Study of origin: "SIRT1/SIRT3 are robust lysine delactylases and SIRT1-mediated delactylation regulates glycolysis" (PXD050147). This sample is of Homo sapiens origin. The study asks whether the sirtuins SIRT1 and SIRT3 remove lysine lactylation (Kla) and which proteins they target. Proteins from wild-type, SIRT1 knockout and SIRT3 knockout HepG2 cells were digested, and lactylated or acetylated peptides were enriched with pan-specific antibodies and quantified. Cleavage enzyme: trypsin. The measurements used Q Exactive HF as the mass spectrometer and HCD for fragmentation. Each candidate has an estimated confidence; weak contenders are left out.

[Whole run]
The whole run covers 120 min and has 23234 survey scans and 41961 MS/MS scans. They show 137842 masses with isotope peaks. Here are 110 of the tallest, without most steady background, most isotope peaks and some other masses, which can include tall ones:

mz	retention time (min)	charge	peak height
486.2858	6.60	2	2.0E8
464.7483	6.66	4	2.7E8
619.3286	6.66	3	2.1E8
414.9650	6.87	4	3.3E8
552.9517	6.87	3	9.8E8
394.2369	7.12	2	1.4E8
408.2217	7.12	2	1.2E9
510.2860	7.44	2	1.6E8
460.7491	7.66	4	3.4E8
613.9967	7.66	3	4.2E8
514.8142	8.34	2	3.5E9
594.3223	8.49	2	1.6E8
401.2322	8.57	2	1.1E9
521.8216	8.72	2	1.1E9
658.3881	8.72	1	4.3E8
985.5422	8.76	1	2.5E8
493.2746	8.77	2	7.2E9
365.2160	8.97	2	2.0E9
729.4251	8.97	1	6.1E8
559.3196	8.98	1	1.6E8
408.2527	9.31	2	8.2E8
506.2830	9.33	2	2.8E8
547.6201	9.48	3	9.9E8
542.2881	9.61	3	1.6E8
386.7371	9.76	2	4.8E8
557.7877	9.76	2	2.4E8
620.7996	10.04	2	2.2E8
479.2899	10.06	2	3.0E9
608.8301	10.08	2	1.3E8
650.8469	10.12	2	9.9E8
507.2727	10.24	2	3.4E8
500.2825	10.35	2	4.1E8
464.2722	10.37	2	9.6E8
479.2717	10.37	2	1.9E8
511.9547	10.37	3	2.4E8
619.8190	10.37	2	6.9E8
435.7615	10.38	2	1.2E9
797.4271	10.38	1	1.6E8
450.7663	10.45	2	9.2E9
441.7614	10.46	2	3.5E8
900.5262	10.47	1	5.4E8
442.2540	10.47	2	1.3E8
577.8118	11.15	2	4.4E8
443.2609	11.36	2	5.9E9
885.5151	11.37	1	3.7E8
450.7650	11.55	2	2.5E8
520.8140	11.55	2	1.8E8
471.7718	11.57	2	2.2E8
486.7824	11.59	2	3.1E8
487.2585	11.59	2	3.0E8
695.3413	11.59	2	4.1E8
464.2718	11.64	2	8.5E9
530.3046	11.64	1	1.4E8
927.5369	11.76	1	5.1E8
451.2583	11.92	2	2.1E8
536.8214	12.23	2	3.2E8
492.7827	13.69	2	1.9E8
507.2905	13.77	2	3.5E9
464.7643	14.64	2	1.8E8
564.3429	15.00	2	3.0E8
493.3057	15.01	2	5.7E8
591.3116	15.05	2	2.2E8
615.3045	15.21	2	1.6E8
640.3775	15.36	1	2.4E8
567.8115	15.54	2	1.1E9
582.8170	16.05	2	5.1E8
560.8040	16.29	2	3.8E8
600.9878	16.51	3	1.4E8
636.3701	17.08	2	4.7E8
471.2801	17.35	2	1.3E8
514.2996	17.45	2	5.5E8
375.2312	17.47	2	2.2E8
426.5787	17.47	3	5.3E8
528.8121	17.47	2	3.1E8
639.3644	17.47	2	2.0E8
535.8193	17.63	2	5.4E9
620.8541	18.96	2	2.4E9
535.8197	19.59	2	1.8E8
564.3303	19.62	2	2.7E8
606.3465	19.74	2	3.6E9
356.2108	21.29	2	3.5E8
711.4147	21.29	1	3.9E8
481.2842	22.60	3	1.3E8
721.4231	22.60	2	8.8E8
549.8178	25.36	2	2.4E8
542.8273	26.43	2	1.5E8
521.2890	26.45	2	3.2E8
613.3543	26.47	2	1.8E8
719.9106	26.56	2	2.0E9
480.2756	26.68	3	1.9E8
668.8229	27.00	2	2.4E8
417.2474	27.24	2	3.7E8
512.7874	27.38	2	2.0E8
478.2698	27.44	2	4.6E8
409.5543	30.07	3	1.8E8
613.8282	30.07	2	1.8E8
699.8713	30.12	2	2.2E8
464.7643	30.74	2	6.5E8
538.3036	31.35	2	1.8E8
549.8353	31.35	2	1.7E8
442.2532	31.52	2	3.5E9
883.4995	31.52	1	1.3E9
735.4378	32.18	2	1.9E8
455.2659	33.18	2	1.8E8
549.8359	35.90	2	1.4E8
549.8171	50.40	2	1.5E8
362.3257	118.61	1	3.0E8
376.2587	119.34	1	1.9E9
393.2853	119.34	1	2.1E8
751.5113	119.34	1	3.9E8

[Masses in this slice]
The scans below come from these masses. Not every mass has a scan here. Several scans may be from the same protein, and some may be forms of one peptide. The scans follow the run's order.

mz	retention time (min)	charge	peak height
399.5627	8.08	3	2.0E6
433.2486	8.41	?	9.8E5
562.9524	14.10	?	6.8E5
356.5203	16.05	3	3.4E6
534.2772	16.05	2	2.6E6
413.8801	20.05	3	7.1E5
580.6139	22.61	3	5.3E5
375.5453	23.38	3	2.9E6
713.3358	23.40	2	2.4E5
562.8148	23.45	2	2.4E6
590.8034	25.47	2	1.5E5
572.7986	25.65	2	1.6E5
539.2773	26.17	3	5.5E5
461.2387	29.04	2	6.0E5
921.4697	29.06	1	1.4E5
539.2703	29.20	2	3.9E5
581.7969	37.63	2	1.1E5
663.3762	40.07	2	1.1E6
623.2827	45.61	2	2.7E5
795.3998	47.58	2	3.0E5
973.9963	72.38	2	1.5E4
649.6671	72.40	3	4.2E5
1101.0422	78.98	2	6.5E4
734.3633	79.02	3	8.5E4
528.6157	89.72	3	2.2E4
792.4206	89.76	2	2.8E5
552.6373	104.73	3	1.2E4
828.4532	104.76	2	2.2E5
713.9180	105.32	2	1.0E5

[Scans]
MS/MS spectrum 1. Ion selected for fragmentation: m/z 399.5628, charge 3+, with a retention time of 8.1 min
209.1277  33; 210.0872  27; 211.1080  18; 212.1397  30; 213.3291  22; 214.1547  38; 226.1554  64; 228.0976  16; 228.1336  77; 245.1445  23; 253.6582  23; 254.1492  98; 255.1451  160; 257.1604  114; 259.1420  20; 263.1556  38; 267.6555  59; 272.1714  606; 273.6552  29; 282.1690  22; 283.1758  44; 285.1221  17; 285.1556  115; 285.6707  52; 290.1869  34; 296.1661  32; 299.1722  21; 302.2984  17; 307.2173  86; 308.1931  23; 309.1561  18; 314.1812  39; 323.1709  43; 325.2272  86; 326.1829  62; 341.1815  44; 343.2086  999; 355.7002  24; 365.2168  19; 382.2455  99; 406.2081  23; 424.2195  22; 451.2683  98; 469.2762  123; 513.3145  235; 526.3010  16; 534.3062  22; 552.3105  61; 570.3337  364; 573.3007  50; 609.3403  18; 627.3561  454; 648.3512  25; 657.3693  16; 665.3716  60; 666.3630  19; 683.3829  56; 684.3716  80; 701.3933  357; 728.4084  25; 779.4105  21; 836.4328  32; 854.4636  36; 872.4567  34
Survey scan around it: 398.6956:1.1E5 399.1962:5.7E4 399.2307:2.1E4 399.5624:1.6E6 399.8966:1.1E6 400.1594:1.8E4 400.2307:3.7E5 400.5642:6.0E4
Rank 1: not identified

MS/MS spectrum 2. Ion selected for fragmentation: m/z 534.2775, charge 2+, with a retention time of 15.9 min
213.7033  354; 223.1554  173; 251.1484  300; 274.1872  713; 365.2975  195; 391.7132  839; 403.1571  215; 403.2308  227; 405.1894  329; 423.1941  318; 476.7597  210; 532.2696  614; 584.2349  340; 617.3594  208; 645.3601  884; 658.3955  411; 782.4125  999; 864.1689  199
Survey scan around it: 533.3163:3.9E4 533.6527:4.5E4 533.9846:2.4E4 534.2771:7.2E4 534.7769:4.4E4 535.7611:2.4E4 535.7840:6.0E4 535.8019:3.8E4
Rank 1: DK(+42.01)HIEEVR (prob. 98%)
Assignments:
y2 +VR	274.19
y3 +E	403.23
y4 +E	532.27
y5 +I	645.36
y6 +H	782.41
y6++	391.71
y7++ +K(+42.01)	476.76
b3 +DK(+42.01)H	423.19
b3-H2O	405.19
internal HI-CO	223.16
internal HI	251.15

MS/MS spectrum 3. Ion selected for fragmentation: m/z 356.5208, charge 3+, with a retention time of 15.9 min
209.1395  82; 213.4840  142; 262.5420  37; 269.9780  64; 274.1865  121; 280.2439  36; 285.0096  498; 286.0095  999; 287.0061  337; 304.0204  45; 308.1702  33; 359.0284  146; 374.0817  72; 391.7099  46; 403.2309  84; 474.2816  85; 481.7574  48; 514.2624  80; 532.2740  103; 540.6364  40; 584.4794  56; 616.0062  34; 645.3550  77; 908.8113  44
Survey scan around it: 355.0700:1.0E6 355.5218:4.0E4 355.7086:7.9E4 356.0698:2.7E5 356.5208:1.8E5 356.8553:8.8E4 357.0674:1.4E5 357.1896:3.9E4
Same neutral mass as scan 2, at another charge and at about the same time. The peaks in common include that scan's y2, y3, y4, y5 and y6++.
Rank 1: DK(+42.01)HIEEVR (prob. 98%)
Assignments:
y2 +VR	274.19
y3 +E	403.23
y4 +E	532.27
y5 +I	645.36
y6++ +H	391.71
y4-H2O	514.26

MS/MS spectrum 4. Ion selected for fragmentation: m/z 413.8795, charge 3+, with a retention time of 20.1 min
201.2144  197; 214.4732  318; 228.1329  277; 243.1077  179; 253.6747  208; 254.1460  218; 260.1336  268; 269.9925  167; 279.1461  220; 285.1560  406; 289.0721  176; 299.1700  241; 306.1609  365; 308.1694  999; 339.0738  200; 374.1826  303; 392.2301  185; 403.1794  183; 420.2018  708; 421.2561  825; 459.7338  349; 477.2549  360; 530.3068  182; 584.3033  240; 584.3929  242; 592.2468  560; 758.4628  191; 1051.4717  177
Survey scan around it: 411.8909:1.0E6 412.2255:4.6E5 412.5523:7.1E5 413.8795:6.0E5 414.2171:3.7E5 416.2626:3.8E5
Rank 1: K(+42.01)HLLNGDNMR (prob. 75%)
Assignments:
y2 +MR	306.16
y3 +N	420.20
y5 +GD	592.25
b2 +K(+42.01)H	308.17
b3 +L	421.26
y3-NH3	403.18
internal LN	228.13
internal LNG	285.16

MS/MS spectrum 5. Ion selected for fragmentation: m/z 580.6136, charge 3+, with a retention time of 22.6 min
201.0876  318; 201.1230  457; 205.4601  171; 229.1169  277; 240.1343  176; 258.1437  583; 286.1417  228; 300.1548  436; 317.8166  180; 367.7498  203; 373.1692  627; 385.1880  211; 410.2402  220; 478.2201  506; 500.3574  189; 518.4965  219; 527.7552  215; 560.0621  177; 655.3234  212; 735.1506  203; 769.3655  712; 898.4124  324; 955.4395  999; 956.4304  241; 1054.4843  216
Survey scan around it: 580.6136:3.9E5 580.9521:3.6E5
Rank 1: SK(+42.01)DLAEVGEGGGHSQAR (prob. 90%)
Assignments:
y6	655.32
y8 +GG	769.37
y8++	385.19
y9 +E	898.41
y10 +G	955.44
y10++	478.22
y11 +V	1054.48
y11++	527.76
b2 +SK(+42.01)	258.14
b3 +D	373.17
b2-H2O	240.13
internal AE	201.09
internal DL-CO	201.12
internal DL	229.12
internal DLA	300.15

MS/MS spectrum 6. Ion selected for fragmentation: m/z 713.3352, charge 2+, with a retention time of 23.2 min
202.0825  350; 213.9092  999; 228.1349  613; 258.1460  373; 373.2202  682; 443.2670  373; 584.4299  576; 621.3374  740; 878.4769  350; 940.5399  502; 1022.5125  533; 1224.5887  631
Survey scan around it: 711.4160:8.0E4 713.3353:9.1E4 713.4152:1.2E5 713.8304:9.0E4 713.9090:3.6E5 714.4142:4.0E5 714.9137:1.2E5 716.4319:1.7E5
Rank 1: NSDSGSSK(+42.01)TFPTR (prob. 90%)
Assignments:
y3 +PTR	373.22
y5 +TF	621.34
y7 +SK(+42.01)	878.48
y11	1224.59
b2 +NS	202.08
internal SK(+42.01)	258.15

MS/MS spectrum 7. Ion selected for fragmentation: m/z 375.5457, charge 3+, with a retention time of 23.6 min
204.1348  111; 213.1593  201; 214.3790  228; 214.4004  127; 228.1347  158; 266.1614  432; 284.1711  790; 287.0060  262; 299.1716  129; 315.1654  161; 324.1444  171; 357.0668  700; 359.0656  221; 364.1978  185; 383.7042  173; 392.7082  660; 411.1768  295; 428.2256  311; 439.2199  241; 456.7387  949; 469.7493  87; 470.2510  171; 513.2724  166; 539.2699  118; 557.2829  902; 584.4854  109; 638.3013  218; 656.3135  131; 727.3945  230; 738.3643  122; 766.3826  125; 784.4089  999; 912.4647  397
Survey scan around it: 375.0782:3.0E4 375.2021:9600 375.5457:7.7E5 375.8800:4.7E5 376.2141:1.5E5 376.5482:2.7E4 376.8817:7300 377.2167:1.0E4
Rank 1: VIGAGK(+42.01)SWHK (prob. 99%)
Assignments:
y2 +HK	284.17
y3 +W	470.25
y4 +S	557.28
y5 +K(+42.01)	727.39
y5++	364.20
y6 +G	784.41
y6++	392.71
y7++ +A	428.23
y8 +G	912.46
y8++	456.74
b2 +VI	213.16
y2-H2O	266.16
y4-H2O	539.27
y6-H2O++	383.70
internal GK(+42.01)	228.13
internal AGK(+42.01)	299.17
internal GK(+42.01)S	315.17
internal WH	324.14
internal SWH	411.18

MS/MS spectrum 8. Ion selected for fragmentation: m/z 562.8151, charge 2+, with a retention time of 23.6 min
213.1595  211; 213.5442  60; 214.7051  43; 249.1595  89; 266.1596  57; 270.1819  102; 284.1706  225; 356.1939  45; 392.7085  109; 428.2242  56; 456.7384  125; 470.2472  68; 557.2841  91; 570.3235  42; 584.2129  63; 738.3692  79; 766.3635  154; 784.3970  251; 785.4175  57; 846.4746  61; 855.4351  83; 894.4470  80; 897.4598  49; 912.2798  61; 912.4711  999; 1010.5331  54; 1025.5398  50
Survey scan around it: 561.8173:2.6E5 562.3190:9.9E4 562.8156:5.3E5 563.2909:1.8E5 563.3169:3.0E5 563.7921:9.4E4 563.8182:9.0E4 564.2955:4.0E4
Same neutral mass as scan 7, at another charge and at about the same time. Recurring here: that scan's y2, y3, y4, y6, y6++, y7++, y8 and y8++.
Rank 1: VIGAGK(+42.01)SWHK (prob. 99%)
Assignments:
y2 +HK	284.17
y3 +W	470.25
y4 +S	557.28
y6 +GK(+42.01)	784.40
y6++	392.71
y7 +A	855.44
y7++	428.22
y8 +G	912.47
y8++	456.74
y9 +I	1025.54
b2 +VI	213.16
b3 +G	270.18
y2-H2O	266.16
y8-H2O	894.45
internal GAGK(+42.01)	356.19

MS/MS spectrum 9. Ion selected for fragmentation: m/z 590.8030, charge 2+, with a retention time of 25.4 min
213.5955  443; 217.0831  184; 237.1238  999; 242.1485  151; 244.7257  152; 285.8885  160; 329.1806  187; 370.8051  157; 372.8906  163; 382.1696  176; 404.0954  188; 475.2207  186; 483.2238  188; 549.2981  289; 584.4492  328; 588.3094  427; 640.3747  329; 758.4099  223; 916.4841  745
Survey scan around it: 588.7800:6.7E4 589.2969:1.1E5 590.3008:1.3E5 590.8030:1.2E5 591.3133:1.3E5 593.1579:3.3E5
Rank 1: TYSAK(+42.01)LDNAR (prob. 90%)
Assignments:
y4	475.22
y5 +L	588.31
y6 +K(+42.01)	758.41
y8 +SA	916.48
a2	237.12
internal AK(+42.01)	242.15
internal SAK(+42.01)	329.18

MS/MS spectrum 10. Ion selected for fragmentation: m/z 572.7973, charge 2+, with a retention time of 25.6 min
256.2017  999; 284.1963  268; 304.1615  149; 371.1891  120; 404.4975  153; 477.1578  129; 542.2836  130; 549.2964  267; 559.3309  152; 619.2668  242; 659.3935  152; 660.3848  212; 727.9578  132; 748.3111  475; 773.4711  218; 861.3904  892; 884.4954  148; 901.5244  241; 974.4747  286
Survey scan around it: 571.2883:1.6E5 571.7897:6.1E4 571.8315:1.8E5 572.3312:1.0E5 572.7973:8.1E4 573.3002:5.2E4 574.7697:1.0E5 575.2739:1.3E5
Rank 1: K(+42.01)LLEGEEER (prob. 99%)
Assignments:
y2 +ER	304.16
y5 +GEE	619.27
y6 +E	748.31
y7 +L	861.39
y8 +L	974.47
b2 +K(+42.01)L	284.20
a2	256.20

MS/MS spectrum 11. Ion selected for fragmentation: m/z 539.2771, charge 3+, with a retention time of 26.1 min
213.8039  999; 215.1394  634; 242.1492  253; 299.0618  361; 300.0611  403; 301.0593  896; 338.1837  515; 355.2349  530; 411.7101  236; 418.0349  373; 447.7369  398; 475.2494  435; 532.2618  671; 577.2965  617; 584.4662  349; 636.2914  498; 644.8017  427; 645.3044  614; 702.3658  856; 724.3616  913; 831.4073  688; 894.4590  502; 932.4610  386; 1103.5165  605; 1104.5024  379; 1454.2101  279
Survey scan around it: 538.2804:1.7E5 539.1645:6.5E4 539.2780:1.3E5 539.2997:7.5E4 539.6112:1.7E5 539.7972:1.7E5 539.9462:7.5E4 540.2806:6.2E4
Rank 1: ITIGQGNTEK(+42.01)GHYR (prob. 99%)
Assignments:
y2 +YR	338.18
y3 +H	475.25
y4 +G	532.26
y5 +K(+42.01)	702.37
y6 +E	831.41
y7 +T	932.46
y9 +GN	1103.52
y11++ +GQ	644.80
b2 +IT	215.14
y11-NH3++	636.29
y11++ isotope	645.30

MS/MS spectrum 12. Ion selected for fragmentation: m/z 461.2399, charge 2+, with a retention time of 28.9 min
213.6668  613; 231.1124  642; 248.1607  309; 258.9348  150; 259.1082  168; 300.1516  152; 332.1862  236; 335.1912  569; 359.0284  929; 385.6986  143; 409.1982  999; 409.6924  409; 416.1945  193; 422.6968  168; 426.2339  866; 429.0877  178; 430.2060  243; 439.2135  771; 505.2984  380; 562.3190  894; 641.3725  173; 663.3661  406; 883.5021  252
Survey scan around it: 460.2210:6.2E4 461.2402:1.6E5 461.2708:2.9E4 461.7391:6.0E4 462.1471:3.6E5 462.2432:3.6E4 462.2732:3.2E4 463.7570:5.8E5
Rank 1: (-17.03)-QFTGK(+42.01)STK (prob. 99%)
Assignments:
y2 +TK	248.16
y3 +S	335.19
y4 +K(+42.01)	505.30
y5 +G	562.32
y6 +T	663.37
y6++	332.19
b2 +(-17.03)-QF	259.11
a2	231.11

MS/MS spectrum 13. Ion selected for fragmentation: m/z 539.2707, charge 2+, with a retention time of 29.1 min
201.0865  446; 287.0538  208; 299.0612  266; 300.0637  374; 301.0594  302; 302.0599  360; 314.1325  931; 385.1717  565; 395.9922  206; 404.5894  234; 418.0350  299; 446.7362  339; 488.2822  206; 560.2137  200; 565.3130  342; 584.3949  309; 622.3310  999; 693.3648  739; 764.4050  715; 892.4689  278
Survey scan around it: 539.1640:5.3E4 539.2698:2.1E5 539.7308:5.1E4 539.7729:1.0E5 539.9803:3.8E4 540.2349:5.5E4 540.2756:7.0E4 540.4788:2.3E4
Rank 1: (+42.01)-AAEAAGGK(+42.01)YR (prob. 90%)
Assignments:
y4	565.31
y5 +G	622.33
y6 +A	693.36
y7 +A	764.41
b3 +(+42.01)-AAE	314.13
b4 +A	385.17
internal AE	201.09

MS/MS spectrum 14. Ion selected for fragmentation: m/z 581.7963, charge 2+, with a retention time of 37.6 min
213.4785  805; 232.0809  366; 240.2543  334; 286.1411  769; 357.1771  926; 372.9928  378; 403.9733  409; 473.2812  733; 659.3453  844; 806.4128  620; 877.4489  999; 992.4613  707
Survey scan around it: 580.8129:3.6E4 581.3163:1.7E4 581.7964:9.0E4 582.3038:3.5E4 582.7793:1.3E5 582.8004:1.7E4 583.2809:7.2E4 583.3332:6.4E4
Rank 1: K(+42.01)DAFADAVQR (prob. 98%)
Assignments:
y4	473.28
y6 +AD	659.35
y7 +F	806.41
y8 +A	877.45
b2 +K(+42.01)D	286.14
b3 +A	357.18

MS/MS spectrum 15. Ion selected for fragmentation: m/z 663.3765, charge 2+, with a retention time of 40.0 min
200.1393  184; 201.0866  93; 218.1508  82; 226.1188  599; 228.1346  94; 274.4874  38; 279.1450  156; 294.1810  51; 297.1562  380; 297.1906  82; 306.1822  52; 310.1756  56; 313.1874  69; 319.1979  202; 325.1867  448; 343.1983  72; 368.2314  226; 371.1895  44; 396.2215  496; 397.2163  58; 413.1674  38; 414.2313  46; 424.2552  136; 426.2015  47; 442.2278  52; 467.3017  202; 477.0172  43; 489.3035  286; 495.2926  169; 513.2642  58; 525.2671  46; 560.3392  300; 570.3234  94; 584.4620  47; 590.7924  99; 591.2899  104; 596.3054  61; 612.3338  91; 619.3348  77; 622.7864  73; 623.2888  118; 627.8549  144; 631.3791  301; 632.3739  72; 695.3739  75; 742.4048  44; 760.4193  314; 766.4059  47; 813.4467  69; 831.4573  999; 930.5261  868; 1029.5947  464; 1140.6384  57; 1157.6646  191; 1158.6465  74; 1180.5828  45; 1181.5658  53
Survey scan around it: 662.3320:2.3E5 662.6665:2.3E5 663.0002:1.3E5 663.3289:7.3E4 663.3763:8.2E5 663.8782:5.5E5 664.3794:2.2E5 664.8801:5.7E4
Rank 1: APQVVAEAAK(+42.01)TAK (prob. 99%)
Assignments:
y2 +AK	218.15
y3 +T	319.20
y4 +K(+42.01)	489.30
y5 +A	560.34
y6 +A	631.38
y7 +E	760.42
y8 +A	831.46
y9 +V	930.53
y10 +V	1029.59
y11 +Q	1157.66
y12++ +P	627.85
b3 +APQ	297.16
b4 +V	396.22
b5 +V	495.29
b7 +AE	695.37
b8 +A	766.41
y2-H2O	200.14
y7-H2O	742.40
y8-H2O	813.45
y11-NH3	1140.64
y11-H2O++	570.32
b3-H2O	279.15
a4	368.23
a5	467.30
internal AE	201.09
internal PQ	226.12
internal QV	228.13
internal AAK(+42.01)	313.19
internal PQV	325.19
internal AK(+42.01)T	343.20
internal PQVV	424.26
internal EAAK(+42.01)	442.23

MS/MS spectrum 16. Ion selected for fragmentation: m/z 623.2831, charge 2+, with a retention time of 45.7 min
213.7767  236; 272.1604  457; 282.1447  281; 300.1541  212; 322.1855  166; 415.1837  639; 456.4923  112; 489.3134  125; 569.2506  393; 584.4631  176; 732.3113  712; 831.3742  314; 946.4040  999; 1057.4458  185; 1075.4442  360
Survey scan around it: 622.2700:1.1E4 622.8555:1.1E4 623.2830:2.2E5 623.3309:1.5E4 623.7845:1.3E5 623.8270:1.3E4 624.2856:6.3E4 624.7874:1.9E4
Rank 1: K(+42.01)EDVYSC(+57.02)FR (prob. 85%); or (+42.01)-KEDVYSC(+57.02)FR (prob. 10%)
The site of the modification is ambiguous.
Assignments under the best match:
y2 +FR	322.19
y4 +SC(+57.02)	569.25
y5 +Y	732.31
y6 +V	831.37
y7 +D	946.40
y8 +E	1075.44
b2 +K(+42.01)E	300.15
b3 +D	415.18
y8-H2O	1057.45
b2-H2O	282.14
a2	272.16

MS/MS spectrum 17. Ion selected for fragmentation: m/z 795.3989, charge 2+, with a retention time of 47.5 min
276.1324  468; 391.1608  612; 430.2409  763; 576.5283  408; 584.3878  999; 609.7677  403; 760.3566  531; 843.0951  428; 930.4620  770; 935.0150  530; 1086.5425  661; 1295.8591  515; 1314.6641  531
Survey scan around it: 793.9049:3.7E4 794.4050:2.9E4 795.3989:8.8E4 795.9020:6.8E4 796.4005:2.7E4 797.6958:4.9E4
Rank 1: FQDLGVK(+42.01)NSEPSAR (prob. 90%)
Assignments:
y4	430.24
y7 +NSE	760.36
y8 +K(+42.01)	930.46
y10 +GV	1086.54
y12 +DL	1314.66
b2 +FQ	276.13
b3 +D	391.16

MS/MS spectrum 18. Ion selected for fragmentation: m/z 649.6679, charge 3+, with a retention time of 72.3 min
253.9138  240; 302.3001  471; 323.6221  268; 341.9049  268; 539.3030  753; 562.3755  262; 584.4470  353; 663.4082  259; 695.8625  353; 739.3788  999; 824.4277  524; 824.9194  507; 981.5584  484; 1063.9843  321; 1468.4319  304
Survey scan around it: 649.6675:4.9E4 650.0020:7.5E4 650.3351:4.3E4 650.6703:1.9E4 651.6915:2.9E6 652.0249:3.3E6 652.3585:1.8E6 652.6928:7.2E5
Rank 1: (+42.01)-AWK(+42.01)SGGASHSELIHNLR (prob. 90%)
Assignments:
y4	539.30
y8	981.56
y13++	695.86
y14++ +S	739.38
y15++ +K(+42.01)	824.43

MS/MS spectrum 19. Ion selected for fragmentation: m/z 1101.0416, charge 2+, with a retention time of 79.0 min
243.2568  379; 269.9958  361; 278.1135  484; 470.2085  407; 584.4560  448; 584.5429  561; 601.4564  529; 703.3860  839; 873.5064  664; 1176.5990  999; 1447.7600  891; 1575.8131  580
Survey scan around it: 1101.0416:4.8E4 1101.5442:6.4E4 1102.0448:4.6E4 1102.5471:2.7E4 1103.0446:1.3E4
Rank 1: GYGYGQGAGTLSTDK(+42.01)GESLGIK (prob. 90%)
Assignments:
y7	703.39
y8 +K(+42.01)	873.51
y11 +STD	1176.60
y14 +GTL	1447.76
y16 +GA	1575.81
b3 +GYG	278.11

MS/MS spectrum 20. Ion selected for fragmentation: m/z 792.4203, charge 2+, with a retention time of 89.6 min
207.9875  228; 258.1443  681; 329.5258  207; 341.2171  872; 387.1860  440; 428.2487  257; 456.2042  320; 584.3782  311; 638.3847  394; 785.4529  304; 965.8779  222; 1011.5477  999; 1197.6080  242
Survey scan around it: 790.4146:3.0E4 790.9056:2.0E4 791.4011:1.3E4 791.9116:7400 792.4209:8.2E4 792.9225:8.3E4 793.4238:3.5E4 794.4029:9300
Rank 1: SK(+42.01)ESVPEFPLSPPK (prob. 98%)
Assignments:
y3 +PPK	341.22
y4 +S	428.25
y6 +PL	638.38
y7 +F	785.45
y9 +PE	1011.55
b2 +SK(+42.01)	258.14
b3 +E	387.19
b4-H2O	456.20

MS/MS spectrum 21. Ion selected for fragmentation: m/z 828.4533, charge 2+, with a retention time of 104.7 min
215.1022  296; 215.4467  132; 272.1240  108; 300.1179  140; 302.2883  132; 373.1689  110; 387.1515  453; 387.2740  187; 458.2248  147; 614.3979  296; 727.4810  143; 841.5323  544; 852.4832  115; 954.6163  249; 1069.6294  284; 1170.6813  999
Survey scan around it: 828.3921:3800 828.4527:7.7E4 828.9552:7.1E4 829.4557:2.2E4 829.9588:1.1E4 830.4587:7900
Rank 1: DVDGVTDINLGK(+42.01)LVR (prob. 98%)
Assignments:
y3 +LVR	387.27
y5 +GK(+42.01)	614.40
y6 +L	727.48
y7 +N	841.53
y8 +I	954.62
y9 +D	1069.63
y10 +T	1170.68
b2 +DV	215.10
b4 +DG	387.15
internal VDG	272.12
internal DGVT	373.17

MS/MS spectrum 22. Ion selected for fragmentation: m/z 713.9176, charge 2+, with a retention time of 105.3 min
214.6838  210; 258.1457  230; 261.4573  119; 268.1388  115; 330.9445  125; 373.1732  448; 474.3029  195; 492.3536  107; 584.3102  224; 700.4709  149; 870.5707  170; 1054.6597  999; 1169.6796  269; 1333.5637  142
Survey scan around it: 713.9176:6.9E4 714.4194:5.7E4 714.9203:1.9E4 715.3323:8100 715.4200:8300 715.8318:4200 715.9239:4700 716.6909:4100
Rank 1: SK(+42.01)DPSGLLISVIR (prob. 85%)
Assignments:
y4	474.30
y6 +LI	700.47
y8 +GL	870.57
y10 +PS	1054.66
y11 +D	1169.68
b2 +SK(+42.01)	258.15
b3 +D	373.17

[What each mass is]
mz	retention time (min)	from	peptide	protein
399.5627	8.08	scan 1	no label	-
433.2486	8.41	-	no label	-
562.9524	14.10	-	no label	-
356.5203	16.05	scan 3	DK(+42.01)HIEEVR	STMN1
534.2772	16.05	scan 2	DK(+42.01)HIEEVR	STMN1
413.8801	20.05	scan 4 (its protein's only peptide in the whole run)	K(+42.01)HLLNGDNMR (uncertain)	PITRM1, if the peptide is right (rests on one peptide)
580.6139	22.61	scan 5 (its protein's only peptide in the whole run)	SK(+42.01)DLAEVGEGGGHSQAR	TNKS1BP1 (rests on one peptide)
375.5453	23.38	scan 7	VIGAGK(+42.01)SWHK	CSRP1
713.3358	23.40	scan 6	NSDSGSSK(+42.01)TFPTR	PUM3
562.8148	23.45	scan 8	VIGAGK(+42.01)SWHK	CSRP1
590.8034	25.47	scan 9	TYSAK(+42.01)LDNAR	LMNA
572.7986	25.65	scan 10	K(+42.01)LLEGEEER	LMNA (or a close relative)
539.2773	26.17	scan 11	ITIGQGNTEK(+42.01)GHYR	MTHFD1L
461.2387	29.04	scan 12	(-17.03)-QFTGK(+42.01)STK	PUM3
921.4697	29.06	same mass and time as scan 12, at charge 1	(-17.03)-QFTGK(+42.01)STK	PUM3
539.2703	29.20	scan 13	(+42.01)-AAEAAGGK(+42.01)YR	EXOC4
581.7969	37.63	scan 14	K(+42.01)DAFADAVQR	KHSRP
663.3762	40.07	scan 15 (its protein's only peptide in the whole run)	APQVVAEAAK(+42.01)TAK	DKC1 (rests on one peptide)
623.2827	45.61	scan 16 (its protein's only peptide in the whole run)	K(+42.01)EDVYSC(+57.02)FR (site uncertain)	GNPAT (rests on one peptide)
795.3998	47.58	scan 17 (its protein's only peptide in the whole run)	FQDLGVK(+42.01)NSEPSAR	SEPTIN9 (rests on one peptide)
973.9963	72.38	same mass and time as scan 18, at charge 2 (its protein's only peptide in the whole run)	(+42.01)-AWK(+42.01)SGGASHSELIHNLR	PCMT1 (rests on one peptide)
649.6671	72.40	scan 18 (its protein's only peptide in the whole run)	(+42.01)-AWK(+42.01)SGGASHSELIHNLR	PCMT1 (rests on one peptide)
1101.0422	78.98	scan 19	GYGYGQGAGTLSTDK(+42.01)GESLGIK	CSRP1
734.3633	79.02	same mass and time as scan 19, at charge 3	GYGYGQGAGTLSTDK(+42.01)GESLGIK	CSRP1
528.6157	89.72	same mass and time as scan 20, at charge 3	SK(+42.01)ESVPEFPLSPPK	STMN1
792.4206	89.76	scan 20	SK(+42.01)ESVPEFPLSPPK	STMN1
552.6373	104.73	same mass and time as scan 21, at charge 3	DVDGVTDINLGK(+42.01)LVR	MTHFD1L
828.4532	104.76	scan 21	DVDGVTDINLGK(+42.01)LVR	MTHFD1L
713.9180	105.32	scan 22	SK(+42.01)DPSGLLISVIR	EXOC4

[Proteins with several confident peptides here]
- Scans 2, 3 and 20: 2 peptides of Stathmin (STMN1, P16949). These scans cover residues 28-41 and 127-134 of its 149 residues.
- Scans 6 and 12: 2 peptides of Pumilio homolog 3 (PUM3, Q15397). These scans cover residues 8-15 and 26-38 of its 648 residues.
- Scans 7, 8 and 19: 2 peptides of Cysteine and glycine-rich protein 1 (CSRP1, P21291). These scans cover residues 70-91 and 132-141 of its 193 residues.
- Scans 9 and 10: 2 peptides of Prelamin-A/C (LMNA, P02545). These scans cover residues 266-275 and 378-386 of its 664 residues. 1 of the peptides could also come from a close relative.
- Scans 11 and 21: 2 peptides of Monofunctional C1-tetrahydrofolate synthase, mitochondrial (MTHFD1L, Q6UB35). These scans cover residues 178-192 and 587-600 of its 978 residues.
- Scans 13 and 22: 2 peptides of Exocyst complex component 4 (EXOC4, Q96A65). These scans cover residues 2-11 and 17-29 of its 974 residues.